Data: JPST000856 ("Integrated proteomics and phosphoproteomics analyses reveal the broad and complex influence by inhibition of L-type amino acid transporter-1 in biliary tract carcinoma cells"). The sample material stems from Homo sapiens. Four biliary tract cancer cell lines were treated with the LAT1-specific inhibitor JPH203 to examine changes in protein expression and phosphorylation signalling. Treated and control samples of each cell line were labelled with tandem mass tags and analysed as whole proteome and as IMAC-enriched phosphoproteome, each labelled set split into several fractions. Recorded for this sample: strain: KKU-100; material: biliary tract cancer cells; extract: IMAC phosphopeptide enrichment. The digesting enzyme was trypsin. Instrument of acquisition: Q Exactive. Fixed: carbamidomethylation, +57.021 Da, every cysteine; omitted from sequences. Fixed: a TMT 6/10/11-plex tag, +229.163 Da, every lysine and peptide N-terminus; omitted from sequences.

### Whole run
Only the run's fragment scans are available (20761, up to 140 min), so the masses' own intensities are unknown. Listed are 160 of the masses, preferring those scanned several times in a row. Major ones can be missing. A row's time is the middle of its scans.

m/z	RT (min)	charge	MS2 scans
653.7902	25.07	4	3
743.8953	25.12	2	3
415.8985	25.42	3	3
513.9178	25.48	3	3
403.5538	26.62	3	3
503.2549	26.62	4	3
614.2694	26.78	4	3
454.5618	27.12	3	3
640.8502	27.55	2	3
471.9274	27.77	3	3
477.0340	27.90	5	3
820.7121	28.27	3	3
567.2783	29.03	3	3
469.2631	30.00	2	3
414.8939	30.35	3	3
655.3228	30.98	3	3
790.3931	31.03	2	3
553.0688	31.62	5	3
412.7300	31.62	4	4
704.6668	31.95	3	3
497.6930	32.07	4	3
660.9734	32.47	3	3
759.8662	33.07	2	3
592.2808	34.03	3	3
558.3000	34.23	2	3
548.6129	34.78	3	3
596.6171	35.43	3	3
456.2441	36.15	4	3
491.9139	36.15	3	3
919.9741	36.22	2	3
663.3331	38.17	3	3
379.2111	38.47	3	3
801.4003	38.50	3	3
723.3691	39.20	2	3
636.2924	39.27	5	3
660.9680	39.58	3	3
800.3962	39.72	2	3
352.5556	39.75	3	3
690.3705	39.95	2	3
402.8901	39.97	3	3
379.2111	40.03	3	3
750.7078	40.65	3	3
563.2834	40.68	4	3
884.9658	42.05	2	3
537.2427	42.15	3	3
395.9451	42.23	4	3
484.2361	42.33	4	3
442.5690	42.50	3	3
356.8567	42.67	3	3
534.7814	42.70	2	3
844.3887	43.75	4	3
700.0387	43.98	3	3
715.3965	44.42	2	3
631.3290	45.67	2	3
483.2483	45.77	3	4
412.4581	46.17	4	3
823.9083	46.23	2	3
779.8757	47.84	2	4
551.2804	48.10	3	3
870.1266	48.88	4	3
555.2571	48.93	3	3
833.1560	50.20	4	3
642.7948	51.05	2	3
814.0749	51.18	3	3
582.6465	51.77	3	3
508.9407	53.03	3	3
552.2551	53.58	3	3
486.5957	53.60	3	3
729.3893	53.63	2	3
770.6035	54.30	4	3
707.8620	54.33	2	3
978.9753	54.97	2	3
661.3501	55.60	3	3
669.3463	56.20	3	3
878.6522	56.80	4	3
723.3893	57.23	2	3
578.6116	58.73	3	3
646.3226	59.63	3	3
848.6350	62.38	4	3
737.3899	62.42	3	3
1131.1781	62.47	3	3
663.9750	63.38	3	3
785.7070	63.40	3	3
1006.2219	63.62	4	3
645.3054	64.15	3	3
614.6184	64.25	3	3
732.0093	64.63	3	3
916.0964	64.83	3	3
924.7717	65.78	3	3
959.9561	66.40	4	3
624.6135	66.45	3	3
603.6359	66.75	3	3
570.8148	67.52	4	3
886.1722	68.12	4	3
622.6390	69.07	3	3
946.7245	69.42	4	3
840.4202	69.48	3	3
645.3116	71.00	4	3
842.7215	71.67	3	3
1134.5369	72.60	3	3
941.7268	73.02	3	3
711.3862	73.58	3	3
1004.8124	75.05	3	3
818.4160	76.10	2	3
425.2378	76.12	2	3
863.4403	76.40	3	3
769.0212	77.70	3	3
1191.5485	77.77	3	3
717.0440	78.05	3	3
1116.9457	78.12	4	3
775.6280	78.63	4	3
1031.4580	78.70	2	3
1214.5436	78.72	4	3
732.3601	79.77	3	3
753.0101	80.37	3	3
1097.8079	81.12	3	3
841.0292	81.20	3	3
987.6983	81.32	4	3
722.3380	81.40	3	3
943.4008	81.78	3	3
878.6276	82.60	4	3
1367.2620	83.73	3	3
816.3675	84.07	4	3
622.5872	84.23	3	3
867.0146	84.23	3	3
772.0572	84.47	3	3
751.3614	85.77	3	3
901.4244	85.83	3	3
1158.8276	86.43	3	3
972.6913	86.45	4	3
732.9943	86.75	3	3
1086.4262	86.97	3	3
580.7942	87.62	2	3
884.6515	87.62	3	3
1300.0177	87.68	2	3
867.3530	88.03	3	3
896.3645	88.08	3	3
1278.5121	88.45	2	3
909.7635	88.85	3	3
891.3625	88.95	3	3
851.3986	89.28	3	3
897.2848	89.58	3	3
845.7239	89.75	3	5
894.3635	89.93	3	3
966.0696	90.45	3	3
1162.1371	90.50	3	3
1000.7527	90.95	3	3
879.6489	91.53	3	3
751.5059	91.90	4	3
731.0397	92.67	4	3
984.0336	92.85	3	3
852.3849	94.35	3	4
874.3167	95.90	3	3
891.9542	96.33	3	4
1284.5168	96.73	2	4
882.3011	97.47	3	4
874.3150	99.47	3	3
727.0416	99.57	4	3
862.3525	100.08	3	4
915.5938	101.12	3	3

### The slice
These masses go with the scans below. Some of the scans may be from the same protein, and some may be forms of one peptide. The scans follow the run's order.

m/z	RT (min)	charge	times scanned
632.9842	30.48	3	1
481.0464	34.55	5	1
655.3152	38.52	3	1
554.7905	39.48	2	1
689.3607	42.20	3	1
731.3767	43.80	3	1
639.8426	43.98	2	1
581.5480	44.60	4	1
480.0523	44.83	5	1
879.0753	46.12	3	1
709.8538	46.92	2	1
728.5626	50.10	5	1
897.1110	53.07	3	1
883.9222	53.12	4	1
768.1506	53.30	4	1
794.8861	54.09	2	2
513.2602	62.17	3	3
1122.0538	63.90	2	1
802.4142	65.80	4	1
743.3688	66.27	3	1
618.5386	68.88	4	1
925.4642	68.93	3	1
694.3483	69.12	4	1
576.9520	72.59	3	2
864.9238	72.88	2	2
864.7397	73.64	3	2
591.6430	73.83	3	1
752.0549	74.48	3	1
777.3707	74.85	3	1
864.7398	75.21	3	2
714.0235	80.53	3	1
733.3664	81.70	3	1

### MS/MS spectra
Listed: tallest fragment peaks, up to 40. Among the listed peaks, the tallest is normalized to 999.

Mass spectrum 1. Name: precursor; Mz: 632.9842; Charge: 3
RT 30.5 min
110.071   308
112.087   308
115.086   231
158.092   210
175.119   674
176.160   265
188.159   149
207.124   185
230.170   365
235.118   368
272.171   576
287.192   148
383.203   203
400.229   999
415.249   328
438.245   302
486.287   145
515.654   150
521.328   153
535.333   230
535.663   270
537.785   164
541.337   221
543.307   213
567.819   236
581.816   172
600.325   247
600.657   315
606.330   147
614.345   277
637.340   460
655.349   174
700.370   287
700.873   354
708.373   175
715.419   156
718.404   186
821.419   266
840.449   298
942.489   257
Peptide: GQAGASRPHAPGT[+79.9663]PAGR
Confidence: near certain, 99%
Peak identities:
110.071   308 immonium H
112.087   308 immonium R-NH3
115.086   231 ?
158.092   210 y1-NH3
175.119   674 y1
176.160   265 ?
188.159   149 ?
207.124   185 internal PH-CO
230.170   365 intact tag
235.118   368 internal PH
272.171   576 ?
287.192   148 b1
383.203   203 y4-NH3
400.229   999 y4
415.249   328 b2
438.245   302 ?
486.287   145 b3
515.654   150 ?
521.328   153 ?
535.333   230 ?
535.663   270 ?
537.785   164 b9-NH3^2
541.337   221 ?
543.307   213 b4
567.819   236 ?
581.816   172 b10^2
600.325   247 precursor-H3PO4^3
600.657   315 precursor-H3PO4^3 isotope
606.330   147 ?
614.345   277 b5
637.340   460 y7-H3PO4
655.349   174 ?
700.370   287 b13-H3PO4^2
700.873   354 b13-H3PO4^2 isotope
708.373   175 y8-H3PO4
715.419   156 ?
718.404   186 ?
821.419   266 ?
840.449   298 b7-NH3
942.489   257 y10-H3PO4

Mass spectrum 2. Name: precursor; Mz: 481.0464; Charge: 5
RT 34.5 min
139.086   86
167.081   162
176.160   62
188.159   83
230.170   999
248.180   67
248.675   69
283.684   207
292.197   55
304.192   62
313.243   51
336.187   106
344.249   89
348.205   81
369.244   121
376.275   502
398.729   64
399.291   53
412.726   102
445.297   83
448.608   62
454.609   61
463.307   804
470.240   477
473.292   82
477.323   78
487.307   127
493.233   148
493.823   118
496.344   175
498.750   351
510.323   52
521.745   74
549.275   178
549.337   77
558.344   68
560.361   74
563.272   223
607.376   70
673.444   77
Peptide: not identified

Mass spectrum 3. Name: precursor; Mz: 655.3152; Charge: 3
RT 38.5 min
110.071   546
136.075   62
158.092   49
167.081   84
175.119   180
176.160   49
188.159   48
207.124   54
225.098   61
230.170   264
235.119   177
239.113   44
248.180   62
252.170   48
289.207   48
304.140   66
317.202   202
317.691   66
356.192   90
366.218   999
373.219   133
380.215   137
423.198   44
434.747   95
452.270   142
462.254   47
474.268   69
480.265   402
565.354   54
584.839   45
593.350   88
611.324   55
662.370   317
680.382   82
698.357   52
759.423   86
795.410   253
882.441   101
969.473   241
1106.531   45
Peptide: SYIS[+79.9663]PHSSPSHTPTR as its M+1 isotope
Confidence: near certain, 99%
Peak identities:
110.071   546 immonium H
136.075   62 immonium Y
158.092   49 y1-NH3
167.081   84 ?
175.119   180 y1
176.160   49 ?
188.159   48 ?
207.124   54 internal PH-CO
225.098   61 internal HS
230.170   264 intact tag
235.119   177 internal PH
239.113   44 internal HT
248.180   62 ?
252.170   48 ?
289.207   48 a1
304.140   66 ?
317.202   202 b1
317.691   66 ?
356.192   90 y3-NH3
366.218   999 ?
373.219   133 y3
380.215   137 ?
423.198   44 internal PSHT
434.747   95 ?
452.270   142 a2
462.254   47 b2-H2O
474.268   69 y4
480.265   402 b2
565.354   54 a3
584.839   45 ?
593.350   88 b3
611.324   55 y5
662.370   317 b4-H3PO4
680.382   82 ?
698.357   52 y6
759.423   86 b5-H3PO4
795.410   253 y7
882.441   101 y8
969.473   241 y9
1106.531   45 y10

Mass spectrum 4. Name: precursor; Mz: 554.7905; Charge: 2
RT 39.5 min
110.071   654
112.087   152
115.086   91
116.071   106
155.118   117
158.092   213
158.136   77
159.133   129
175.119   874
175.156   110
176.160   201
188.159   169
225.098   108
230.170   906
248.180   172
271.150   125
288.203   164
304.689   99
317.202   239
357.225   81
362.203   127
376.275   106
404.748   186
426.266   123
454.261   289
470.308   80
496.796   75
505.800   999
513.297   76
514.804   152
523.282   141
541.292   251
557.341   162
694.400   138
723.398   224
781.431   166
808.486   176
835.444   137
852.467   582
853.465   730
Peptide: SHSLS[+79.9663]IR
Confidence: near certain, 99%
Peak identities:
110.071   654 immonium H
112.087   152 immonium R-NH3
115.086   91 ?
116.071   106 ?
155.118   117 ?
158.092   213 y1-NH3
158.136   77 ?
159.133   129 ?
175.119   874 y1
175.156   110 ?
176.160   201 ?
188.159   169 ?
225.098   108 internal HS
230.170   906 intact tag
248.180   172 ?
271.150   125 ?
288.203   164 y2
304.689   99 ?
317.202   239 b1
357.225   81 y3-H3PO4
362.203   127 b5-H3PO4^2
376.275   106 ?
404.748   186 ?
426.266   123 a2
454.261   289 b2
470.308   80 y4-H3PO4
496.796   75 ?
505.800   999 precursor-H3PO4^2
513.297   76 a3
514.804   152 ?
523.282   141 b3-H2O
541.292   251 b3
557.341   162 y5-H3PO4
694.400   138 y6-H3PO4
723.398   224 b5-H3PO4
781.431   166 ?
808.486   176 ?
835.444   137 ?
852.467   582 ?
853.465   730 ?

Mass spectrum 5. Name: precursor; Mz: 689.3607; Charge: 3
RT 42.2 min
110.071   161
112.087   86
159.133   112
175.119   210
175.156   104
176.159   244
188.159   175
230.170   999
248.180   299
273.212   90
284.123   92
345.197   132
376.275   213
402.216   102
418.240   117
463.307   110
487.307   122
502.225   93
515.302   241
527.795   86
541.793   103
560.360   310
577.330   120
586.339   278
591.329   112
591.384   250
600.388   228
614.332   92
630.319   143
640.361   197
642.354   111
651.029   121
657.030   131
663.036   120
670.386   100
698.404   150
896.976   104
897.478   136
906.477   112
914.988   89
Peptide: AAERPGEAAVASS[+79.9663]PSK
Confidence: toss-up, 60%
Competing matches: AAERPGEAAVAS[+79.9663]SPSK (long shot, 20%); another sequence or form (long shot, 20%)
Too few site-determining ions to place the modification firmly.
Peak identities (top candidate):
110.071   161 ?
112.087   86 immonium R-NH3
159.133   112 ?
175.119   210 ?
175.156   104 ?
176.159   244 ?
188.159   175 ?
230.170   999 intact tag
248.180   299 ?
273.212   90 a1
284.123   92 ?
345.197   132 ?
376.275   213 y1
402.216   102 ?
418.240   117 ?
463.307   110 y2
487.307   122 ?
502.225   93 ?
515.302   241 ?
527.795   86 ?
541.793   103 b9^2
560.360   310 y3
577.330   120 ?
586.339   278 ?
591.329   112 b10^2
591.384   250 ?
600.388   228 ?
614.332   92 ?
630.319   143 ?
640.361   197 b4-NH3
642.354   111 ?
651.029   121 ?
657.030   131 ?
663.036   120 ?
670.386   100 ?
698.404   150 ?
896.976   104 ?
897.478   136 ?
906.477   112 ?
914.988   89 ?

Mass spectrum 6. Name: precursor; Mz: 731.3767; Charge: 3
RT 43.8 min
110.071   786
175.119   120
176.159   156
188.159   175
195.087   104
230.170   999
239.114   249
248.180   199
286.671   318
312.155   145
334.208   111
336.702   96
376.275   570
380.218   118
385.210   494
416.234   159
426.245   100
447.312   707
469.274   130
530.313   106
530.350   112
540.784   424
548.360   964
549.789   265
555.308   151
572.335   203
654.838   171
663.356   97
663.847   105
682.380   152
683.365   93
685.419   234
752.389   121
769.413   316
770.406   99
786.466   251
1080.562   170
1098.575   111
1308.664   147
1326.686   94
Peptide: GERQS[+79.9663]PVDIDTHTAK
Confidence: near certain, 99%
Peak identities:
110.071   786 immonium H
175.119   120 ?
176.159   156 ?
188.159   175 ?
195.087   104 ?
230.170   999 intact tag
239.114   249 internal TH
248.180   199 ?
286.671   318 b3^2
312.155   145 internal PVD
334.208   111 y4-H2O^2
336.702   96 ?
376.275   570 y1
380.218   118 ?
385.210   494 b5-H3PO4^2
416.234   159 b2
426.245   100 ?
447.312   707 y2
469.274   130 ?
530.313   106 ?
530.350   112 y3-H2O
540.784   424 b8-H3PO4^2
548.360   964 y3
549.789   265 ?
555.308   151 b3-NH3
572.335   203 b3
654.838   171 b10-H3PO4^2
663.356   97 ?
663.847   105 ?
682.380   152 b4-H2O
683.365   93 b4-NH3
685.419   234 y4
752.389   121 ?
769.413   316 b5-H3PO4
770.406   99 ?
786.466   251 y5
1080.562   170 b8-H3PO4
1098.575   111 ?
1308.664   147 b10-H3PO4
1326.686   94 ?

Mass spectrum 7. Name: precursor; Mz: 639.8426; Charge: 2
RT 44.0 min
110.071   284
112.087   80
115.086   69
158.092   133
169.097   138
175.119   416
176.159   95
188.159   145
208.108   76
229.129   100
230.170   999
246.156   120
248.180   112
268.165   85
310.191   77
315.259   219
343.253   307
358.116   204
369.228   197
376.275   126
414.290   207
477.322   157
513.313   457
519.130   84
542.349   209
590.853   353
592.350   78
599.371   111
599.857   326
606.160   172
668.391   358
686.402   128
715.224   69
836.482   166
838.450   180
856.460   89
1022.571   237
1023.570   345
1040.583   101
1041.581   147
Peptide: LAQGS[+79.9663]PAVAR
Confidence: near certain, 99%
Peak identities:
110.071   284 ?
112.087   80 immonium R-NH3
115.086   69 ?
158.092   133 y1-NH3
169.097   138 internal PA
175.119   416 y1
176.159   95 ?
188.159   145 ?
208.108   76 ?
229.129   100 y2-NH3
230.170   999 intact tag
246.156   120 y2
248.180   112 ?
268.165   85 internal PAV
310.191   77 ?
315.259   219 a1
343.253   307 b1
358.116   204 ?
369.228   197 ?
376.275   126 ?
414.290   207 b2
477.322   157 ?
513.313   457 y5
519.130   84 ?
542.349   209 b3
590.853   353 precursor-H3PO4^2
592.350   78 ?
599.371   111 b4
599.857   326 ?
606.160   172 ?
668.391   358 b5-H3PO4
686.402   128 ?
715.224   69 ?
836.482   166 b7-H3PO4
838.450   180 y9-H3PO4
856.460   89 ?
1022.571   237 ?
1023.570   345 ?
1040.583   101 ?
1041.581   147 ?

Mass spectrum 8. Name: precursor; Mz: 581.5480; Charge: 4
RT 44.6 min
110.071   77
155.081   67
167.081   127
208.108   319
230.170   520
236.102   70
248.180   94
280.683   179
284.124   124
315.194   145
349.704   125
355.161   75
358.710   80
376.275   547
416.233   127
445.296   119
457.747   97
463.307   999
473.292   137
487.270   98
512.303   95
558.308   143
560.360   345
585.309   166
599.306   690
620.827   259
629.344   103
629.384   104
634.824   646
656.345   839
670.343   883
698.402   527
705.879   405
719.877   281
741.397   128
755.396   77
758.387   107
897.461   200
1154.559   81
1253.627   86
Peptide: GEAAAERPGEAAVASS[+79.9663]PSK
Confidence: near certain, 98%
Peak identities:
110.071   77 ?
155.081   67 internal PG
167.081   127 ?
208.108   319 ?
230.170   520 intact tag
236.102   70 ?
248.180   94 ?
280.683   179 y3^2
284.124   124 internal PGE
315.194   145 y4-H3PO4^2
349.704   125 ?
355.161   75 internal PGEA
358.710   80 y5-H3PO4^2
376.275   547 y1
416.233   127 b2
445.296   119 y2-H2O
457.747   97 b7^2
463.307   999 y2
473.292   137 ?
487.270   98 b3
512.303   95 ?
558.308   143 b4
560.360   345 y3
585.309   166 ?
599.306   690 b10^2
620.827   259 ?
629.344   103 b5
629.384   104 y4-H3PO4
634.824   646 b11^2
656.345   839 ?
670.343   883 b12^2
698.402   527 ?
705.879   405 ?
719.877   281 b13^2
741.397   128 ?
755.396   77 b14^2
758.387   107 b6
897.461   200 b7-NH3
1154.559   81 ?
1253.627   86 ?

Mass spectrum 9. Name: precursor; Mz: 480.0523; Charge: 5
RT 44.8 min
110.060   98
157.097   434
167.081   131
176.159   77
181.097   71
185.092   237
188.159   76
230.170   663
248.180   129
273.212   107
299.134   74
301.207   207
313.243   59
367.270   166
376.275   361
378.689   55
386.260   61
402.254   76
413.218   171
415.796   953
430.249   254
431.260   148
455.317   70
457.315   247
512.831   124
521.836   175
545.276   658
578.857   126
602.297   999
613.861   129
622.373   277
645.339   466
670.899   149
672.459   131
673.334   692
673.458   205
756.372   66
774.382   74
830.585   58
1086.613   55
Peptide: AEDGATPSPSNET[+79.9663]PKK
Confidence: near certain, 99%
Peak identities:
110.060   98 ?
157.097   434 internal PS-CO
167.081   131 internal PS-H2O
176.159   77 ?
181.097   71 ?
185.092   237 internal PS
188.159   76 ?
230.170   663 intact tag
248.180   129 ?
273.212   107 a1
299.134   74 internal PSN
301.207   207 b1
313.243   59 ?
367.270   166 y2^2
376.275   361 y1
378.689   55 ?
386.260   61 ?
402.254   76 a2
413.218   171 ?
415.796   953 y3^2
430.249   254 b2
431.260   148 ?
455.317   70 internal PK
457.315   247 y4-H3PO4^2
512.831   124 ?
521.836   175 y5-H3PO4^2
545.276   658 b3
578.857   126 y6-H3PO4^2
602.297   999 b4
613.861   129 ?
622.373   277 y7-H3PO4^2
645.339   466 a5
670.899   149 y8-H3PO4^2
672.459   131 ?
673.334   692 b5
673.458   205 ?
756.372   66 b6-H2O
774.382   74 b6
830.585   58 y3
1086.613   55 ?

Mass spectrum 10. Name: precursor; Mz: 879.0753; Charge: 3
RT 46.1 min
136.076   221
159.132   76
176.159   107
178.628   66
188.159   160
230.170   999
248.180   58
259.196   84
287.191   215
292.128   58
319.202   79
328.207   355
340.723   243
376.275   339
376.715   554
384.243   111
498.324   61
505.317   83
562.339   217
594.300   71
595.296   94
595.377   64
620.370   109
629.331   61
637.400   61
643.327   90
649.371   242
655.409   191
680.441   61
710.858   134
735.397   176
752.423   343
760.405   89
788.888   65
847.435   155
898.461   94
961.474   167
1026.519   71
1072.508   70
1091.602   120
Peptide: GPPRN[+0.9840]Y[+79.9663]QQNYQNSESGEK
Confidence: likely, 65%
Competing matches: GPPRNYQQNYQNS[+79.9663]ESGEK as its M+1 isotope (long shot, 20%)
Peak identities (top candidate):
136.076   221 immonium Y
159.132   76 ?
176.159   107 ?
178.628   66 ?
188.159   160 ?
230.170   999 intact tag
248.180   58 ?
259.196   84 a1
287.191   215 b1
292.128   58 internal YQ
319.202   79 b4^2
328.207   355 ?
340.723   243 ?
376.275   339 y1
376.715   554 b5^2
384.243   111 b2
498.324   61 ?
505.317   83 y2
562.339   217 y3
594.300   71 ?
595.296   94 ?
595.377   64 ?
620.370   109 b4-NH3
629.331   61 ?
637.400   61 b4
643.327   90 ?
649.371   242 y4
655.409   191 ?
680.441   61 ?
710.858   134 ?
735.397   176 b5-NH3
752.423   343 b5
760.405   89 y5-H2O
788.888   65 ?
847.435   155 y6-H2O
898.461   94 ?
961.474   167 y7-H2O
1026.519   71 ?
1072.508   70 ?
1091.602   120 ?

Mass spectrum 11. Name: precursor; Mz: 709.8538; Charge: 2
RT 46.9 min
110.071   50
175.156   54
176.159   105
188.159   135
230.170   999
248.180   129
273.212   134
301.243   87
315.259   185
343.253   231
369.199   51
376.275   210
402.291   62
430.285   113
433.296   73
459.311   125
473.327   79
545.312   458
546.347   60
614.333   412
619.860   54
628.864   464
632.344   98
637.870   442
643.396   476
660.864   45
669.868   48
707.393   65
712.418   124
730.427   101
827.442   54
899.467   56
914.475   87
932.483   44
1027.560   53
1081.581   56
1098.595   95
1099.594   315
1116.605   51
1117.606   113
Peptide: LSDS[+79.9663]PSM[+15.9949]K
Confidence: very likely, 90%
Competing matches: LSDSPS[+79.9663]M[+15.9949]K (long shot, 5%)
Too few site-determining ions to place the modification firmly.
Peak identities (top candidate):
110.071   50 ?
175.156   54 ?
176.159   105 ?
188.159   135 ?
230.170   999 intact tag
248.180   129 ?
273.212   134 ?
301.243   87 ?
315.259   185 a1
343.253   231 b1
369.199   51 ?
376.275   210 y1
402.291   62 a2
430.285   113 b2
433.296   73 ?
459.311   125 y2-CH4SO
473.327   79 ?
545.312   458 b3
546.347   60 y3-CH4SO
614.333   412 b4-H3PO4
619.860   54 ?
628.864   464 ?
632.344   98 ?
637.870   442 ?
643.396   476 y4-CH4SO
660.864   45 precursor-H3PO4^2
669.868   48 ?
707.393   65 y4
712.418   124 ?
730.427   101 ?
827.442   54 ?
899.467   56 ?
914.475   87 ?
932.483   44 ?
1027.560   53 ?
1081.581   56 ?
1098.595   95 ?
1099.594   315 ?
1116.605   51 ?
1117.606   113 ?

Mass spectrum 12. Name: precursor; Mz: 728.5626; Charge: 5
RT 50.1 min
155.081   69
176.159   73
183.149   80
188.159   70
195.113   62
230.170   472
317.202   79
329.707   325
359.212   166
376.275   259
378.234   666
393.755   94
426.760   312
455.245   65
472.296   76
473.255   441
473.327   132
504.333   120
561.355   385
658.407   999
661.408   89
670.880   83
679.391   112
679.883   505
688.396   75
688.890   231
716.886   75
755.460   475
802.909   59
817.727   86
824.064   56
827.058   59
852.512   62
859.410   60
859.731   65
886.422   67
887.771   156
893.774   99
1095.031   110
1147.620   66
Peptide: SSS[+79.9663]PAGETEGDREPQARPGEGTAPLPPPGQK
Confidence: likely, 70%
Competing matches: SS[+79.9663]SPAGETEGDREPQARPGEGTAPLPPPGQK (long shot, 20%)
Too few site-determining ions to place the modification firmly.
Peak identities (top candidate):
155.081   69 internal PG
176.159   73 ?
183.149   80 ?
188.159   70 ?
195.113   62 internal PP
230.170   472 intact tag
317.202   79 b1
329.707   325 y4^2
359.212   166 ?
376.275   259 y1
378.234   666 y5^2
393.755   94 ?
426.760   312 y6^2
455.245   65 ?
472.296   76 ?
473.255   441 b3-H3PO4
473.327   132 ?
504.333   120 y2
561.355   385 y3
658.407   999 y4
661.408   89 ?
670.880   83 ?
679.391   112 ?
679.883   505 ?
688.396   75 ?
688.890   231 ?
716.886   75 ?
755.460   475 y5
802.909   59 ?
817.727   86 ?
824.064   56 ?
827.058   59 ?
852.512   62 y6
859.410   60 ?
859.731   65 ?
886.422   67 ?
887.771   156 ?
893.774   99 ?
1095.031   110 ?
1147.620   66 y20-H2O^2

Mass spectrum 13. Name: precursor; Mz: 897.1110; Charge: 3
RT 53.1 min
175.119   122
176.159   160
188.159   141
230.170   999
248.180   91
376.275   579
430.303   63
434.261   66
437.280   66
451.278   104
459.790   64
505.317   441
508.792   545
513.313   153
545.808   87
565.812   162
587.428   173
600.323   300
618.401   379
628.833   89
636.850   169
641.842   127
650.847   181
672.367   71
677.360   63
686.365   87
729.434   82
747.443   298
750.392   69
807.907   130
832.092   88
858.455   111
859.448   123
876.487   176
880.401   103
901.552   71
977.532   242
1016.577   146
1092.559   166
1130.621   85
Peptide: KQGEDNS[+79.9663]TAQDTEELEK
Confidence: very likely, 90%
Competing matches: KQGEDNST[+79.9663]AQDTEELEK (long shot, 5%)
Too few site-determining ions to place the modification firmly.
Peak identities (top candidate):
175.119   122 ?
176.159   160 ?
188.159   141 ?
230.170   999 intact tag
248.180   91 ?
376.275   579 y1
430.303   63 ?
434.261   66 ?
437.280   66 ?
451.278   104 b4^2
459.790   64 ?
505.317   441 y2
508.792   545 b5^2
513.313   153 ?
545.808   87 ?
565.812   162 b6^2
587.428   173 b1
600.323   300 b7-H3PO4^2
618.401   379 y3
628.833   89 ?
636.850   169 ?
641.842   127 ?
650.847   181 b8-H3PO4^2
672.367   71 ?
677.360   63 ?
686.365   87 b9-H3PO4^2
729.434   82 y4-H2O
747.443   298 y4
750.392   69 b10-H3PO4^2
807.907   130 b11-H3PO4^2
832.092   88 ?
858.455   111 ?
859.448   123 ?
876.487   176 y5
880.401   103 ?
901.552   71 b4
977.532   242 y6
1016.577   146 b5
1092.559   166 y7
1130.621   85 b6

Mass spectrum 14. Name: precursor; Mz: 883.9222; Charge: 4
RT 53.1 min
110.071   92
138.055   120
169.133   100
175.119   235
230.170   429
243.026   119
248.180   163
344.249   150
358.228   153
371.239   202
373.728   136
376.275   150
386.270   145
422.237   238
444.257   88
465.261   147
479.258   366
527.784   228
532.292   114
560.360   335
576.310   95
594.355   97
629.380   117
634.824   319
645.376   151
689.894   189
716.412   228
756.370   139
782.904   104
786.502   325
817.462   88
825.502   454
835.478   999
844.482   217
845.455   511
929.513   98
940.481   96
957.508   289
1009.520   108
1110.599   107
Peptide: RPQYS[+79.9663]NPPVQGEVMEGADNQGAGEQGRPVR
Confidence: very likely, 90%
Peak identities:
110.071   92 ?
138.055   120 ?
169.133   100 ?
175.119   235 y1
230.170   429 intact tag
243.026   119 ?
248.180   163 ?
344.249   150 ?
358.228   153 ?
371.239   202 y3
373.728   136 ?
376.275   150 ?
386.270   145 b1
422.237   238 b5-H3PO4^2
444.257   88 ?
465.261   147 ?
479.258   366 b6-H3PO4^2
527.784   228 b7-H3PO4^2
532.292   114 ?
560.360   335 ?
576.310   95 b8-H3PO4^2
594.355   97 b3-NH3
629.380   117 ?
634.824   319 y12^2
645.376   151 ?
689.894   189 ?
716.412   228 ?
756.370   139 y15^2
782.904   104 b12-H3PO4^2
786.502   325 ?
817.462   88 ?
825.502   454 ?
835.478   999 ?
844.482   217 ?
845.455   511 ?
929.513   98 ?
940.481   96 ?
957.508   289 b6-H3PO4
1009.520   108 y10-NH3
1110.599   107 ?

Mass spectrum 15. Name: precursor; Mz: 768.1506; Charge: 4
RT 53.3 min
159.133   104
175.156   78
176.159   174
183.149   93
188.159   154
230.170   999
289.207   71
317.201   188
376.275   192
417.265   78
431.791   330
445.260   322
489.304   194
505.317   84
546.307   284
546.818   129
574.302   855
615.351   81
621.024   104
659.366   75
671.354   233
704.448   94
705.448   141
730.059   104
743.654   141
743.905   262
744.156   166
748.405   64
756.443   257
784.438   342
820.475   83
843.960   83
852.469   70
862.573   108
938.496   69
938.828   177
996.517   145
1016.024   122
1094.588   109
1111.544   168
Peptide: SQEPIPDDQKVS[+79.9663]DDDKEK
Confidence: near certain, 99%
Peak identities:
159.133   104 ?
175.156   78 ?
176.159   174 ?
183.149   93 ?
188.159   154 ?
230.170   999 intact tag
289.207   71 a1
317.201   188 b1
376.275   192 y1
417.265   78 a2
431.791   330 y3^2
445.260   322 b2
489.304   194 y4^2
505.317   84 y2
546.307   284 a3
546.818   129 y5^2
574.302   855 b3
615.351   81 ?
621.024   104 ?
659.366   75 ?
671.354   233 b4
704.448   94 ?
705.448   141 ?
730.059   104 ?
743.654   141 precursor-H3PO4^4
743.905   262 precursor-H3PO4^4 isotope
744.156   166 precursor-H3PO4^4 2nd isotope
748.405   64 ?
756.443   257 a5
784.438   342 b5
820.475   83 ?
843.960   83 ?
852.469   70 ?
862.573   108 y3
938.496   69 ?
938.828   177 ?
996.517   145 b7
1016.024   122 ?
1094.588   109 y13-H3PO4^2
1111.544   168 b8

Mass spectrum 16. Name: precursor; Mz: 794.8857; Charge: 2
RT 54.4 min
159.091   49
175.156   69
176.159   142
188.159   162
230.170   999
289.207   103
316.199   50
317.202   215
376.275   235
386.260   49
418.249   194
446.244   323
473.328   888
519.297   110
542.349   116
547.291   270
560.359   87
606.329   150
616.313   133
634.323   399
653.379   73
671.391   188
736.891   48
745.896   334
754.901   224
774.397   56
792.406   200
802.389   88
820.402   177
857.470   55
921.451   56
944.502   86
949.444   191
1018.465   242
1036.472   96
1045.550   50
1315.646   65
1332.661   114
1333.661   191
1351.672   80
Peptide: SETSWES[+79.9663]PK
Confidence: near certain, 99%
Peak identities:
159.091   49 immonium W
175.156   69 ?
176.159   142 ?
188.159   162 ?
230.170   999 intact tag
289.207   103 a1
316.199   50 ?
317.202   215 b1
376.275   235 y1
386.260   49 ?
418.249   194 a2
446.244   323 b2
473.328   888 y2
519.297   110 a3
542.349   116 y3-H3PO4
547.291   270 b3
560.359   87 ?
606.329   150 a4
616.313   133 b4-H2O
634.323   399 b4
653.379   73 ?
671.391   188 y4-H3PO4
736.891   48 ?
745.896   334 precursor-H3PO4^2
754.901   224 ?
774.397   56 ?
792.406   200 a5
802.389   88 b5-H2O
820.402   177 b5
857.470   55 y5-H3PO4
921.451   56 a6
944.502   86 y6-H3PO4
949.444   191 b6
1018.465   242 b7-H3PO4
1036.472   96 ?
1045.550   50 y7-H3PO4
1315.646   65 ?
1332.661   114 ?
1333.661   191 ?
1351.672   80 ?

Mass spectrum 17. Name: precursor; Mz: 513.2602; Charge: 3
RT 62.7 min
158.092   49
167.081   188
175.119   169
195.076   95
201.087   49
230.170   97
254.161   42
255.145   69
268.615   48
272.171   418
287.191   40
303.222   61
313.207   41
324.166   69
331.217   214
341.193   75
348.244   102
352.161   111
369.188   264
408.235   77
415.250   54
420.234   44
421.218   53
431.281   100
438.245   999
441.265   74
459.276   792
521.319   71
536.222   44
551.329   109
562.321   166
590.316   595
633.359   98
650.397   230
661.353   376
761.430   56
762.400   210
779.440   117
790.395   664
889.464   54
Peptide: TQMAEVLPS[+79.9663]PR
Confidence: near certain, 99%
Peak identities:
158.092   49 y1-NH3
167.081   188 ?
175.119   169 y1
195.076   95 ?
201.087   49 internal AE
230.170   97 intact tag
254.161   42 y2-H2O
255.145   69 y2-NH3
268.615   48 y4^2
272.171   418 y2
287.191   40 ?
303.222   61 a1
313.207   41 ?
324.166   69 ?
331.217   214 b1
341.193   75 y3-H3PO4
348.244   102 ?
352.161   111 ?
369.188   264 ?
408.235   77 ?
415.250   54 ?
420.234   44 ?
421.218   53 ?
431.281   100 a2
438.245   999 y4-H3PO4
441.265   74 b2-H2O
459.276   792 b2
521.319   71 ?
536.222   44 y4
551.329   109 y5-H3PO4
562.321   166 a3
590.316   595 b3
633.359   98 a4
650.397   230 y6-H3PO4
661.353   376 b4
761.430   56 ?
762.400   210 a5
779.440   117 y7-H3PO4
790.395   664 b5
889.464   54 b6

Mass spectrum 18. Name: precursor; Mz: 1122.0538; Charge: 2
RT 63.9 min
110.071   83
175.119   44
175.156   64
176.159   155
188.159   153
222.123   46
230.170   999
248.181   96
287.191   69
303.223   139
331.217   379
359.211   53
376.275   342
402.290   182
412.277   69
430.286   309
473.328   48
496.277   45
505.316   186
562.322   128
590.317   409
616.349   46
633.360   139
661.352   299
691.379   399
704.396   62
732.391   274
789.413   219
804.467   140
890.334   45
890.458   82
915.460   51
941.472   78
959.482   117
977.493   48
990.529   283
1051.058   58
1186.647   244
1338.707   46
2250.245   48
Peptide: TVCAAGTS[+79.9663]PVGEIGEEK
Confidence: near certain, 99%
Peak identities:
110.071   83 ?
175.119   44 ?
175.156   64 ?
176.159   155 ?
188.159   153 ?
222.123   46 ?
230.170   999 intact tag
248.181   96 ?
287.191   69 ?
303.223   139 a1
331.217   379 b1
359.211   53 ?
376.275   342 y1
402.290   182 a2
412.277   69 b2-H2O
430.286   309 b2
473.328   48 ?
496.277   45 internal PVGEI
505.316   186 y2
562.322   128 a3
590.317   409 b3
616.349   46 y3-H2O
633.360   139 a4
661.352   299 b4
691.379   399 y4
704.396   62 a5
732.391   274 b5
789.413   219 b6
804.467   140 y5
890.334   45 ?
890.458   82 b7
915.460   51 ?
941.472   78 ?
959.482   117 b8-H3PO4
977.493   48 ?
990.529   283 y7
1051.058   58 ?
1186.647   244 y9
1338.707   46 ?
2250.245   48 ?

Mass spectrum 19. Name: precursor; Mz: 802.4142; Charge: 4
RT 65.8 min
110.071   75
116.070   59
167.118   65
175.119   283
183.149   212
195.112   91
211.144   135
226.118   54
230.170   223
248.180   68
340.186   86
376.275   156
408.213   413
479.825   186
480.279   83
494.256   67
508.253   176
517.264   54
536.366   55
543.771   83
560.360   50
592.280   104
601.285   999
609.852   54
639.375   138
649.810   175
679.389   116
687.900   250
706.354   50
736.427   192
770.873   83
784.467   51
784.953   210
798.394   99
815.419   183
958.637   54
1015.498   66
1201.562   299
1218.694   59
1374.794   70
Peptide: REGAGDAEADPLEPPPPQQQLGLS[+79.9663]LRR
Confidence: very likely, 90%
Peak identities:
110.071   75 ?
116.070   59 ?
167.118   65 internal PP-CO
175.119   283 y1
183.149   212 internal PL-CO
195.112   91 internal PP
211.144   135 internal PL
226.118   54 internal PQ
230.170   223 intact tag
248.180   68 ?
340.186   86 internal PLE
376.275   156 ?
408.213   413 b6^2
479.825   186 ?
480.279   83 ?
494.256   67 ?
508.253   176 b8^2
517.264   54 ?
536.366   55 ?
543.771   83 b9^2
560.360   50 ?
592.280   104 b10-H2O^2
601.285   999 b10^2
609.852   54 ?
639.375   138 y11-H3PO4^2
649.810   175 b11^2
679.389   116 ?
687.900   250 y12-H3PO4^2
706.354   50 b12^2
736.427   192 y13-H3PO4^2
770.873   83 b13^2
784.467   51 ?
784.953   210 y14-H3PO4^2
798.394   99 b6-NH3
815.419   183 b6
958.637   54 ?
1015.498   66 b8
1201.562   299 b10
1218.694   59 ?
1374.794   70 y12-H3PO4

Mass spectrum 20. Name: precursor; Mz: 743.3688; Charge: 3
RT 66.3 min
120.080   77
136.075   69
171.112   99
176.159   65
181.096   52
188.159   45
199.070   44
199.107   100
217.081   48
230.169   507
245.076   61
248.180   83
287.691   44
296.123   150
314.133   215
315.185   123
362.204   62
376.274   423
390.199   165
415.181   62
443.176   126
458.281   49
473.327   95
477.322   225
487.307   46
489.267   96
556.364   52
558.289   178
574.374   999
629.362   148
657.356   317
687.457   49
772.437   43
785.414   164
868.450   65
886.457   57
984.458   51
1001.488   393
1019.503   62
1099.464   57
Peptide: CVS[+79.9663]VQTDPTDEIPTK
Confidence: near certain, 99%
Peak identities:
120.080   77 ?
136.075   69 ?
171.112   99 internal PT-CO
176.159   65 ?
181.096   52 internal PT-H2O
188.159   45 ?
199.070   44 internal TD-H2O
199.107   100 internal PT
217.081   48 internal TD
230.169   507 intact tag
245.076   61 internal DE
248.180   83 ?
287.691   44 y3^2
296.123   150 internal TDP-H2O
314.133   215 internal TDP
315.185   123 ?
362.204   62 a1
376.274   423 y1
390.199   165 b1
415.181   62 internal TDPT
443.176   126 internal PTDE
458.281   49 ?
473.327   95 ?
477.322   225 y2
487.307   46 ?
489.267   96 b2
556.364   52 y3-H2O
558.289   178 b3-H3PO4
574.374   999 y3
629.362   148 ?
657.356   317 b4-H3PO4
687.457   49 y4
772.437   43 ?
785.414   164 b5-H3PO4
868.450   65 ?
886.457   57 b6-H3PO4
984.458   51 ?
1001.488   393 b7-H3PO4
1019.503   62 ?
1099.464   57 b7

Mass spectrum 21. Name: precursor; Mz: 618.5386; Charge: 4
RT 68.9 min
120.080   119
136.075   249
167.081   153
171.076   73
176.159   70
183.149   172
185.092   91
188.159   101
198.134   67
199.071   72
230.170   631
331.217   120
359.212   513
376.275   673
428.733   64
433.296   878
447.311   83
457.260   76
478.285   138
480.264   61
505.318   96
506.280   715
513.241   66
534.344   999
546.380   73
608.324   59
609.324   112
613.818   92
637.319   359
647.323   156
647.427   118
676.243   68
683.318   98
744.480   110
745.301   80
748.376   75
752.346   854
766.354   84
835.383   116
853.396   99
Peptide: EFMDTTGERS[+79.9663]PS[+79.9663]PLTGK
Confidence: likely, 75%
Competing matches: EFMDTT[+79.9663]GERSPS[+79.9663]PLTGK (long shot, 15%); EFMDTT[+79.9663]GERS[+79.9663]PSPLTGK (long shot, 5%)
Too few site-determining ions to place the modification firmly.
Peak identities (top candidate):
120.080   119 immonium F
136.075   249 ?
167.081   153 ?
171.076   73 ?
176.159   70 ?
183.149   172 ?
185.092   91 ?
188.159   101 ?
198.134   67 ?
199.071   72 ?
230.170   631 intact tag
331.217   120 a1
359.212   513 b1
376.275   673 y1
428.733   64 ?
433.296   878 y2
447.311   83 ?
457.260   76 ?
478.285   138 a2
480.264   61 ?
505.318   96 ?
506.280   715 b2
513.241   66 ?
534.344   999 y3
546.380   73 ?
608.324   59 ?
609.324   112 a3
613.818   92 ?
637.319   359 b3
647.323   156 ?
647.427   118 y4
676.243   68 ?
683.318   98 b10-H3PO4^2
744.480   110 y5
745.301   80 ?
748.376   75 ?
752.346   854 b4
766.354   84 ?
835.383   116 b5-H2O
853.396   99 b5

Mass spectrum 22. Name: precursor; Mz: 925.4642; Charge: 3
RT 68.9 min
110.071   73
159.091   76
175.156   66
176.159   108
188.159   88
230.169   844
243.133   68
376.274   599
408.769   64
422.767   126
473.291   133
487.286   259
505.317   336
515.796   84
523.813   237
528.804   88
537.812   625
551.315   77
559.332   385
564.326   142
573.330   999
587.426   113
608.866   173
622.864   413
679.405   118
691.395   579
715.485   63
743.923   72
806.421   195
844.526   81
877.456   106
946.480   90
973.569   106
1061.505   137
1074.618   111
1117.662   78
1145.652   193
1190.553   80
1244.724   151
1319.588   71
Peptide: KQEETAVLEEDS[+79.9663]ADWEK
Confidence: near certain, 99%
Peak identities:
110.071   73 ?
159.091   76 immonium W
175.156   66 ?
176.159   108 ?
188.159   88 ?
230.169   844 intact tag
243.133   68 internal LE
376.274   599 y1
408.769   64 ?
422.767   126 b3^2
473.291   133 ?
487.286   259 b4^2
505.317   336 y2
515.796   84 ?
523.813   237 ?
528.804   88 b5-H2O^2
537.812   625 b5^2
551.315   77 ?
559.332   385 ?
564.326   142 b6-H2O^2
573.330   999 b6^2
587.426   113 b1
608.866   173 ?
622.864   413 b7^2
679.405   118 b8^2
691.395   579 y3
715.485   63 b2
743.923   72 b9^2
806.421   195 y4
844.526   81 b3
877.456   106 y5
946.480   90 y6-H3PO4
973.569   106 b4
1061.505   137 y7-H3PO4
1074.618   111 b5
1117.662   78 a6
1145.652   193 b6
1190.553   80 y8-H3PO4
1244.724   151 b7
1319.588   71 y9-H3PO4

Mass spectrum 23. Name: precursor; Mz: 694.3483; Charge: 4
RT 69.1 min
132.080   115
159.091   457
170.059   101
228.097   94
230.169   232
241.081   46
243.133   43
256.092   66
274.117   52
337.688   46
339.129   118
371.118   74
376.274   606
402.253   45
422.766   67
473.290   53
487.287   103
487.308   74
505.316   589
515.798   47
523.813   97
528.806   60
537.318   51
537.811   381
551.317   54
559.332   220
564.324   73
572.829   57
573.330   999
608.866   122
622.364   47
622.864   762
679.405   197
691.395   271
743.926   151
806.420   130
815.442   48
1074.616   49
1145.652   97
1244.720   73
Same neutral mass as scan 22, in a different charge state and at about the same time. Recurring here: that scan's b7, b7^2, b8^2, b9^2, y1, y2, y3 and y4.
Peptide: KQEETAVLEEDS[+79.9663]ADWEK
Confidence: near certain, 99%
Peak identities:
132.080   115 ?
159.091   457 immonium W
170.059   101 ?
228.097   94 ?
230.169   232 intact tag
241.081   46 ?
243.133   43 internal LE
256.092   66 ?
274.117   52 ?
337.688   46 y3-NH3^2
339.129   118 ?
371.118   74 ?
376.274   606 y1
402.253   45 ?
422.766   67 b3^2
473.290   53 ?
487.287   103 b4^2
487.308   74 y2-H2O
505.316   589 y2
515.798   47 ?
523.813   97 ?
528.806   60 b5-H2O^2
537.318   51 ?
537.811   381 b5^2
551.317   54 ?
559.332   220 ?
564.324   73 b6-H2O^2
572.829   57 ?
573.330   999 b6^2
608.866   122 ?
622.364   47 ?
622.864   762 b7^2
679.405   197 b8^2
691.395   271 y3
743.926   151 b9^2
806.420   130 y4
815.442   48 ?
1074.616   49 b5
1145.652   97 b6
1244.720   73 b7

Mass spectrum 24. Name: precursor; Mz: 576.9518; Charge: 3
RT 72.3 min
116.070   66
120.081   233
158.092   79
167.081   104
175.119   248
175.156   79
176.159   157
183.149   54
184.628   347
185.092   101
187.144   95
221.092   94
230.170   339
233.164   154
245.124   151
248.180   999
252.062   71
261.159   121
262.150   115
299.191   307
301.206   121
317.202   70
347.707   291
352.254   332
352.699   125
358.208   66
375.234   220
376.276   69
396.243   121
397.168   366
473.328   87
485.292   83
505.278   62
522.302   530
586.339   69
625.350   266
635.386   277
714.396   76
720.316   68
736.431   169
Peptide: S[+79.9663]PPEGDTTLFLSR
Confidence: near certain, 98%
Peak identities:
116.070   66 ?
120.081   233 immonium F
158.092   79 y1-NH3
167.081   104 ?
175.119   248 y1
175.156   79 ?
176.159   157 ?
183.149   54 ?
184.628   347 ?
185.092   101 ?
187.144   95 ?
221.092   94 ?
230.170   339 intact tag
233.164   154 ?
245.124   151 y2-NH3
248.180   999 ?
252.062   71 ?
261.159   121 ?
262.150   115 y2
299.191   307 ?
301.206   121 ?
317.202   70 ?
347.707   291 ?
352.254   332 ?
352.699   125 ?
358.208   66 y3-NH3
375.234   220 y3
376.276   69 ?
396.243   121 b2-H3PO4
397.168   366 b1
473.328   87 ?
485.292   83 ?
505.278   62 ?
522.302   530 y4
586.339   69 ?
625.350   266 ?
635.386   277 y5
714.396   76 ?
720.316   68 b4
736.431   169 y6

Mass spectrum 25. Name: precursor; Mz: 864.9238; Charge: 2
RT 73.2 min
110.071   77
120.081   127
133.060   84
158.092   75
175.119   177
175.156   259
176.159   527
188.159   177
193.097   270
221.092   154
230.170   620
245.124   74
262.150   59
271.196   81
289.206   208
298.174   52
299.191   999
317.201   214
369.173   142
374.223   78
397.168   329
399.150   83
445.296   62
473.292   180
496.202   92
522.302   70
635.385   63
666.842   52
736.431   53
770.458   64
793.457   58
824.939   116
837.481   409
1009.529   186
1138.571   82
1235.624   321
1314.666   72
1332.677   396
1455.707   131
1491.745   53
The same neutral mass as scan 24, in a different charge state. The peaks in common include scan 24's b1, y1, y2, y4, y5 and y6.
Peptide: S[+79.9663]PPEGDTTLFLSR
Confidence: near certain, 99%
Peak identities:
110.071   77 ?
120.081   127 immonium F
133.060   84 ?
158.092   75 y1-NH3
175.119   177 y1
175.156   259 ?
176.159   527 ?
188.159   177 ?
193.097   270 ?
221.092   154 ?
230.170   620 intact tag
245.124   74 y2-NH3
262.150   59 y2
271.196   81 ?
289.206   208 ?
298.174   52 ?
299.191   999 ?
317.201   214 ?
369.173   142 a1
374.223   78 ?
397.168   329 b1
399.150   83 internal PEGD
445.296   62 ?
473.292   180 ?
496.202   92 internal PPEGD
522.302   70 y4
635.385   63 y5
666.842   52 y12^2
736.431   53 y6
770.458   64 ?
793.457   58 ?
824.939   116 ?
837.481   409 y7
1009.529   186 y9
1138.571   82 y10
1235.624   321 y11
1314.666   72 y12-H2O
1332.677   396 y12
1455.707   131 ?
1491.745   53 ?

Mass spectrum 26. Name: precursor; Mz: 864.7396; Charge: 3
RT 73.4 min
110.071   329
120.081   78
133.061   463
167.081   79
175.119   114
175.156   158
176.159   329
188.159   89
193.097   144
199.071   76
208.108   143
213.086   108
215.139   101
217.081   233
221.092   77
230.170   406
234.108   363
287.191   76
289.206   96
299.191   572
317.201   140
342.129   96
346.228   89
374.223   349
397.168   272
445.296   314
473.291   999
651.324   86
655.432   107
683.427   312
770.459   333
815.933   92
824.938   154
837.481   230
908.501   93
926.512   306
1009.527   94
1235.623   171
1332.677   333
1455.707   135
Peptide: GSVPLSSS[+79.9663]PPATHFPDETEITN
Confidence: toss-up, 55%
Competing matches: GSVPLSS[+79.9663]SPPATHFPDETEITN (long shot, 25%); another sequence or form (long shot, 20%)
Too few site-determining ions to place the modification firmly.
Peak identities (top candidate):
110.071   329 immonium H
120.081   78 immonium F
133.061   463 y1
167.081   79 ?
175.119   114 ?
175.156   158 ?
176.159   329 ?
188.159   89 ?
193.097   144 ?
199.071   76 ?
208.108   143 ?
213.086   108 internal PD
215.139   101 internal IT
217.081   233 y2-NH3
221.092   77 ?
230.170   406 intact tag
234.108   363 y2
287.191   76 b1
289.206   96 ?
299.191   572 ?
317.201   140 ?
342.129   96 internal PDE
346.228   89 a2
374.223   349 b2
397.168   272 ?
445.296   314 a3
473.291   999 b3
651.324   86 internal PPATHF
655.432   107 a5
683.427   312 b5
770.459   333 b6
815.933   92 ?
824.938   154 ?
837.481   230 ?
908.501   93 ?
926.512   306 b8-H3PO4
1009.527   94 ?
1235.623   171 ?
1332.677   333 ?
1455.707   135 ?

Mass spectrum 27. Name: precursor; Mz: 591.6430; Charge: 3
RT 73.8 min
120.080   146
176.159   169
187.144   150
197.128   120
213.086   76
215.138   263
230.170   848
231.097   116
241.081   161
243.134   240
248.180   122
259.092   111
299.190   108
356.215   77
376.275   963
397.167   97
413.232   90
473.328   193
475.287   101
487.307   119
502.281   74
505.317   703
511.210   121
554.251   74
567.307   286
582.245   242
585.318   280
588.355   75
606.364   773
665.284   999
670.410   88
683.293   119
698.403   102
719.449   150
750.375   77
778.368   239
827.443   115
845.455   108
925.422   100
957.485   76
Peptide: S[+79.9663]GGATIEELTEK
Confidence: near certain, 99%
Peak identities:
120.080   146 ?
176.159   169 ?
187.144   150 internal TI-CO
197.128   120 internal TI-H2O
213.086   76 internal TE-H2O
215.138   263 internal TI
230.170   848 intact tag
231.097   116 internal TE
241.081   161 internal EE-H2O
243.134   240 internal IE
248.180   122 ?
259.092   111 internal EE
299.190   108 ?
356.215   77 b2-H3PO4
376.275   963 y1
397.167   97 b1
413.232   90 b3-H3PO4
473.328   193 ?
475.287   101 ?
487.307   119 y2-H2O
502.281   74 ?
505.317   703 y2
511.210   121 b3
554.251   74 a4
567.307   286 ?
582.245   242 b4
585.318   280 b5-H3PO4
588.355   75 y3-H2O
606.364   773 y3
665.284   999 b5-H2O
670.410   88 ?
683.293   119 b5
698.403   102 b6-H3PO4
719.449   150 y4
750.375   77 ?
778.368   239 b6-H2O
827.443   115 b7-H3PO4
845.455   108 ?
925.422   100 b7
957.485   76 ?

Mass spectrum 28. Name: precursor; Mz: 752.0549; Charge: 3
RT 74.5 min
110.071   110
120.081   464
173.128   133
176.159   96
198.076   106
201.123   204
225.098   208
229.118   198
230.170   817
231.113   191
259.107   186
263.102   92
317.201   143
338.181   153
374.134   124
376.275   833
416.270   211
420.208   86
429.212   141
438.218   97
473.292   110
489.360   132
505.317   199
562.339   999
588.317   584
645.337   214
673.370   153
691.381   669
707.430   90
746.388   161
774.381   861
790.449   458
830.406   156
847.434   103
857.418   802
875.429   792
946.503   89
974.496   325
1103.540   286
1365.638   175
Peptide: SVGDGETVEFDVVEGEK
Confidence: near certain, 99%
Peak identities:
110.071   110 ?
120.081   464 immonium F
173.128   133 internal TV-CO
176.159   96 ?
198.076   106 ?
201.123   204 internal TV
225.098   208 ?
229.118   198 internal VE
230.170   817 intact tag
231.113   191 ?
259.107   186 ?
263.102   92 internal FD
317.201   143 b1
338.181   153 ?
374.134   124 ?
376.275   833 y1
416.270   211 b2
420.208   86 ?
429.212   141 ?
438.218   97 ?
473.292   110 b3
489.360   132 ?
505.317   199 y2
562.339   999 y3
588.317   584 b4
645.337   214 b5
673.370   153 y4-H2O
691.381   669 y4
707.430   90 ?
746.388   161 a6
774.381   861 b6
790.449   458 y5
830.406   156 ?
847.434   103 a7
857.418   802 b7-H2O
875.429   792 b7
946.503   89 a8
974.496   325 b8
1103.540   286 b9
1365.638   175 b11

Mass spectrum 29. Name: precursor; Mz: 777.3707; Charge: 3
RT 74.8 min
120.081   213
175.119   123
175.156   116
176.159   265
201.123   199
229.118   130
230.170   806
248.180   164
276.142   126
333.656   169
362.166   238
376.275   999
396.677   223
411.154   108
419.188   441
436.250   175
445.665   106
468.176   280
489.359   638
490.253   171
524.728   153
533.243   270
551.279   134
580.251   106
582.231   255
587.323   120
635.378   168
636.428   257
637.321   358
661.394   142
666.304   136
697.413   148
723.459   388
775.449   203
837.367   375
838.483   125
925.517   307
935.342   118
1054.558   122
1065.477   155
Peptide: S[+79.9663]HDDGNIDLESDSFLK
Confidence: near certain, 99%
Peak identities:
120.081   213 immonium F
175.119   123 ?
175.156   116 ?
176.159   265 ?
201.123   199 internal ID-CO
229.118   130 internal ID
230.170   806 intact tag
248.180   164 ?
276.142   126 b3-H3PO4^2
333.656   169 b4-H3PO4^2
362.166   238 b5-H3PO4^2
376.275   999 y1
396.677   223 ?
411.154   108 b5^2
419.188   441 b6-H3PO4^2
436.250   175 b2-H3PO4
445.665   106 ?
468.176   280 b6^2
489.359   638 y2
490.253   171 ?
524.728   153 ?
533.243   270 b8-H3PO4^2
551.279   134 b3-H3PO4
580.251   106 ?
582.231   255 b8^2
587.323   120 ?
635.378   168 ?
636.428   257 y3
637.321   358 ?
661.394   142 ?
666.304   136 b4-H3PO4
697.413   148 ?
723.459   388 y4
775.449   203 ?
837.367   375 b6-H3PO4
838.483   125 y5
925.517   307 y6
935.342   118 b6
1054.558   122 y7
1065.477   155 b8-H3PO4

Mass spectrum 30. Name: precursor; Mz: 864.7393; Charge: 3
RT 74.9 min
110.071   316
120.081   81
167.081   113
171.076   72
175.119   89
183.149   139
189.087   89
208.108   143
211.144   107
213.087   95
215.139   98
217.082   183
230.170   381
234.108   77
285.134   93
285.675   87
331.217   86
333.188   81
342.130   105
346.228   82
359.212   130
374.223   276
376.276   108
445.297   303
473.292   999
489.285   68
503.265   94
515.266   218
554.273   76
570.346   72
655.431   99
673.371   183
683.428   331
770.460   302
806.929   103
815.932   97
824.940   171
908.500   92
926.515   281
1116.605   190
Peptide: GSVPLSSS[+79.9663]PPATHFPDETEITN
Confidence: toss-up, 55%
Competing matches: GSVPLSS[+79.9663]SPPATHFPDETEITN (long shot, 25%); another sequence or form (long shot, 20%)
Too few site-determining ions to place the modification firmly.
Peak identities (top candidate):
110.071   316 immonium H
120.081   81 immonium F
167.081   113 ?
171.076   72 ?
175.119   89 ?
183.149   139 internal PL-CO
189.087   89 ?
208.108   143 ?
211.144   107 internal PL
213.087   95 internal PD
215.139   98 internal IT
217.082   183 y2-NH3
230.170   381 intact tag
234.108   77 y2
285.134   93 internal HF
285.675   87 ?
331.217   86 ?
333.188   81 ?
342.130   105 internal PDE
346.228   82 a2
359.212   130 ?
374.223   276 b2
376.276   108 ?
445.297   303 a3
473.292   999 b3
489.285   68 ?
503.265   94 ?
515.266   218 ?
554.273   76 internal PATHF
570.346   72 b4
655.431   99 a5
673.371   183 ?
683.428   331 b5
770.460   302 b6
806.929   103 ?
815.932   97 ?
824.940   171 ?
908.500   92 ?
926.515   281 b8-H3PO4
1116.605   190 ?

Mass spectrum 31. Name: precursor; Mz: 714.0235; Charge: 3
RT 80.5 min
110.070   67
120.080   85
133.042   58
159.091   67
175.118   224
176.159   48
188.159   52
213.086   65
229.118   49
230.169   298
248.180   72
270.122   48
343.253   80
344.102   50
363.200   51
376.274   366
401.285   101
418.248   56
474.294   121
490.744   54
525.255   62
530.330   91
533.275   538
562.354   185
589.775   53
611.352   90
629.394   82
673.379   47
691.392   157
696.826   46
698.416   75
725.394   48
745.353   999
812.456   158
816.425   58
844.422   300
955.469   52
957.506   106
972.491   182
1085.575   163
Peptide: TSDPDVILCNS[+79.9663]VELIR
Confidence: near certain, 99%
Peak identities:
110.070   67 ?
120.080   85 ?
133.042   58 immonium C(cam)
159.091   67 ?
175.118   224 y1
176.159   48 ?
188.159   52 ?
213.086   65 internal DP
229.118   49 internal VE
230.169   298 intact tag
248.180   72 ?
270.122   48 ?
343.253   80 ?
344.102   50 ?
363.200   51 ?
376.274   366 ?
401.285   101 y3
418.248   56 b2
474.294   121 ?
490.744   54 ?
525.255   62 ?
530.330   91 y4
533.275   538 b3
562.354   185 ?
589.775   53 ?
611.352   90 ?
629.394   82 y5
673.379   47 ?
691.392   157 ?
696.826   46 ?
698.416   75 y6-H3PO4
725.394   48 ?
745.353   999 b5
812.456   158 y7-H3PO4
816.425   58 a6
844.422   300 b6
955.469   52 ?
957.506   106 b7
972.491   182 y8-H3PO4
1085.575   163 y9-H3PO4

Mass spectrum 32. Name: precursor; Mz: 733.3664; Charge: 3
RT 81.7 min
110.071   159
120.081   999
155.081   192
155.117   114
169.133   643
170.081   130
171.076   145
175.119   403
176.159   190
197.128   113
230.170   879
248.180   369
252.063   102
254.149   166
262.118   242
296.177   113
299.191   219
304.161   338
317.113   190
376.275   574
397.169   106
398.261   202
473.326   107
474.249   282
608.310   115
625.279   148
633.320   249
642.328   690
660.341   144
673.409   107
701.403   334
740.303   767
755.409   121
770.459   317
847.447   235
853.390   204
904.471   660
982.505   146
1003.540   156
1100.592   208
Peptide: S[+79.9663]VEDLTSGPVGLTSIEER
Confidence: near certain, 99%
Peak identities:
110.071   159 ?
120.081   999 ?
155.081   192 ?
155.117   114 ?
169.133   643 ?
170.081   130 ?
171.076   145 ?
175.119   403 y1
176.159   190 ?
197.128   113 ?
230.170   879 intact tag
248.180   369 ?
252.063   102 ?
254.149   166 internal GPV
262.118   242 ?
296.177   113 ?
299.191   219 ?
304.161   338 y2
317.113   190 ?
376.275   574 ?
397.169   106 b1
398.261   202 b2-H3PO4
473.326   107 ?
474.249   282 ?
608.310   115 ?
625.279   148 b3
633.320   249 y5
642.328   690 b4-H3PO4
660.341   144 ?
673.409   107 ?
701.403   334 ?
740.303   767 b4
755.409   121 b5-H3PO4
770.459   317 ?
847.447   235 y7
853.390   204 b5
904.471   660 y8
982.505   146 ?
1003.540   156 y9
1100.592   208 y10

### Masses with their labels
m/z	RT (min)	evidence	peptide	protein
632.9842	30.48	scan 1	GQAGASRPHAPGT[+79.9663]PAGR	a variant or close relative of DDX54
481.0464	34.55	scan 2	unlabelled	-
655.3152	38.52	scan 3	SYIS[+79.9663]PHSSPSHTPTR as its M+1 isotope	ATG2B
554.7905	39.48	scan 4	SHSLS[+79.9663]IR	WDR37
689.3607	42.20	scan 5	AAERPGEAAVASS[+79.9663]PSK (site uncertain)	MARCKS
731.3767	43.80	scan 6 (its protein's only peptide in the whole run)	GERQS[+79.9663]PVDIDTHTAK	CA2 (rests on one peptide)
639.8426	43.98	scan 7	LAQGS[+79.9663]PAVAR	SH3PXD2A
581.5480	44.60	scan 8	GEAAAERPGEAAVASS[+79.9663]PSK	MARCKS
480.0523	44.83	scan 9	AEDGATPSPSNET[+79.9663]PKK	MARCKS
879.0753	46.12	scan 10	GPPRN[+0.9840]Y[+79.9663]QQNYQNSESGEK (modification uncertain)	YBX1
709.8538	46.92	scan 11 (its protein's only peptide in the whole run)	LSDS[+79.9663]PSM[+15.9949]K (site uncertain)	POLDIP3 (rests on one peptide)
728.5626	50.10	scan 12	SSS[+79.9663]PAGETEGDREPQARPGEGTAPLPPPGQK (site uncertain)	DIDO1
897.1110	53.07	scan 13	KQGEDNS[+79.9663]TAQDTEELEK (site uncertain)	MTDH
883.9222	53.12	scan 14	RPQYS[+79.9663]NPPVQGEVMEGADNQGAGEQGRPVR	YBX1
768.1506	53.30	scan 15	SQEPIPDDQKVS[+79.9663]DDDKEK	MTDH
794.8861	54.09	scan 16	SETSWES[+79.9663]PK	MTDH
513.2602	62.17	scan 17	TQMAEVLPS[+79.9663]PR	TOP2A
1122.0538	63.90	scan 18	TVCAAGTS[+79.9663]PVGEIGEEK	SON
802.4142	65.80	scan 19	REGAGDAEADPLEPPPPQQQLGLS[+79.9663]LRR	DIDO1
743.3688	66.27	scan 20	CVS[+79.9663]VQTDPTDEIPTK	SON
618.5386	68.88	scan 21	EFMDTTGERS[+79.9663]PS[+79.9663]PLTGK (site uncertain)	SIPA1L2
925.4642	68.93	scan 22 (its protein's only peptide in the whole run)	KQEETAVLEEDS[+79.9663]ADWEK	SYAP1 (rests on one peptide)
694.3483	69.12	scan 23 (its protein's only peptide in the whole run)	KQEETAVLEEDS[+79.9663]ADWEK	SYAP1 (rests on one peptide)
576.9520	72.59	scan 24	S[+79.9663]PPEGDTTLFLSR	DIDO1
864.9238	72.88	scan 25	S[+79.9663]PPEGDTTLFLSR	DIDO1
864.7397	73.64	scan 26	GSVPLSSS[+79.9663]PPATHFPDETEITN (site uncertain)	TOP2A
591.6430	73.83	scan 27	S[+79.9663]GGATIEELTEK	SON
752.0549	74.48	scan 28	SVGDGETVEFDVVEGEK	YBX1 (or a close relative)
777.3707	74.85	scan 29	S[+79.9663]HDDGNIDLESDSFLK	SON
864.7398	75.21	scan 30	GSVPLSSS[+79.9663]PPATHFPDETEITN (uncertain)	TOP2A, if the peptide is right
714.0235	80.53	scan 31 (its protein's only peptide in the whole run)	TSDPDVILCNS[+79.9663]VELIR	SLC7A6OS (rests on one peptide)
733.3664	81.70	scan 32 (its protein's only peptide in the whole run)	S[+79.9663]VEDLTSGPVGLTSIEER	SLC35F3 (rests on one peptide)

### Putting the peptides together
- Scans 5, 8 and 9: 3 peptides of Myristoylated alanine-rich C-kinase substrate (MARCKS, P29966). These scans cover residues 12-30 and 138-153 of its 332 residues.
- Scans 10, 14 and 28: 3 peptides of Y-box-binding protein 1 (YBX1, P67809). These scans cover residues 102-118, 153-170 and 205-234 of its 324 residues. 1 of the peptides could also come from a close relative.
- Scans 12, 19, 24 and 25: 3 peptides of Death-inducer obliterator 1 (DIDO1, Q9BTC0). These scans cover residues 37-63, 1040-1052 and 1712-1742 of its 2240 residues.
- Scans 13, 15 and 16: 3 peptides of Protein LYRIC (MTDH, Q86UE4). These scans cover residues 415-432, 451-467 and 562-570 of its 582 residues.
- Scans 17 and 26: 2 peptides of DNA topoisomerase 2-alpha (TOP2A, P11388). These scans cover residues 1205-1215 and 1386-1407 of its 1531 residues. Scan 30 may belong here too.
- Scans 18, 20, 27 and 29: 4 peptides of Protein SON (SON, P18583). These scans cover residues 92-106, 142-157, 1549-1565 and 2097-2108 of its 2426 residues.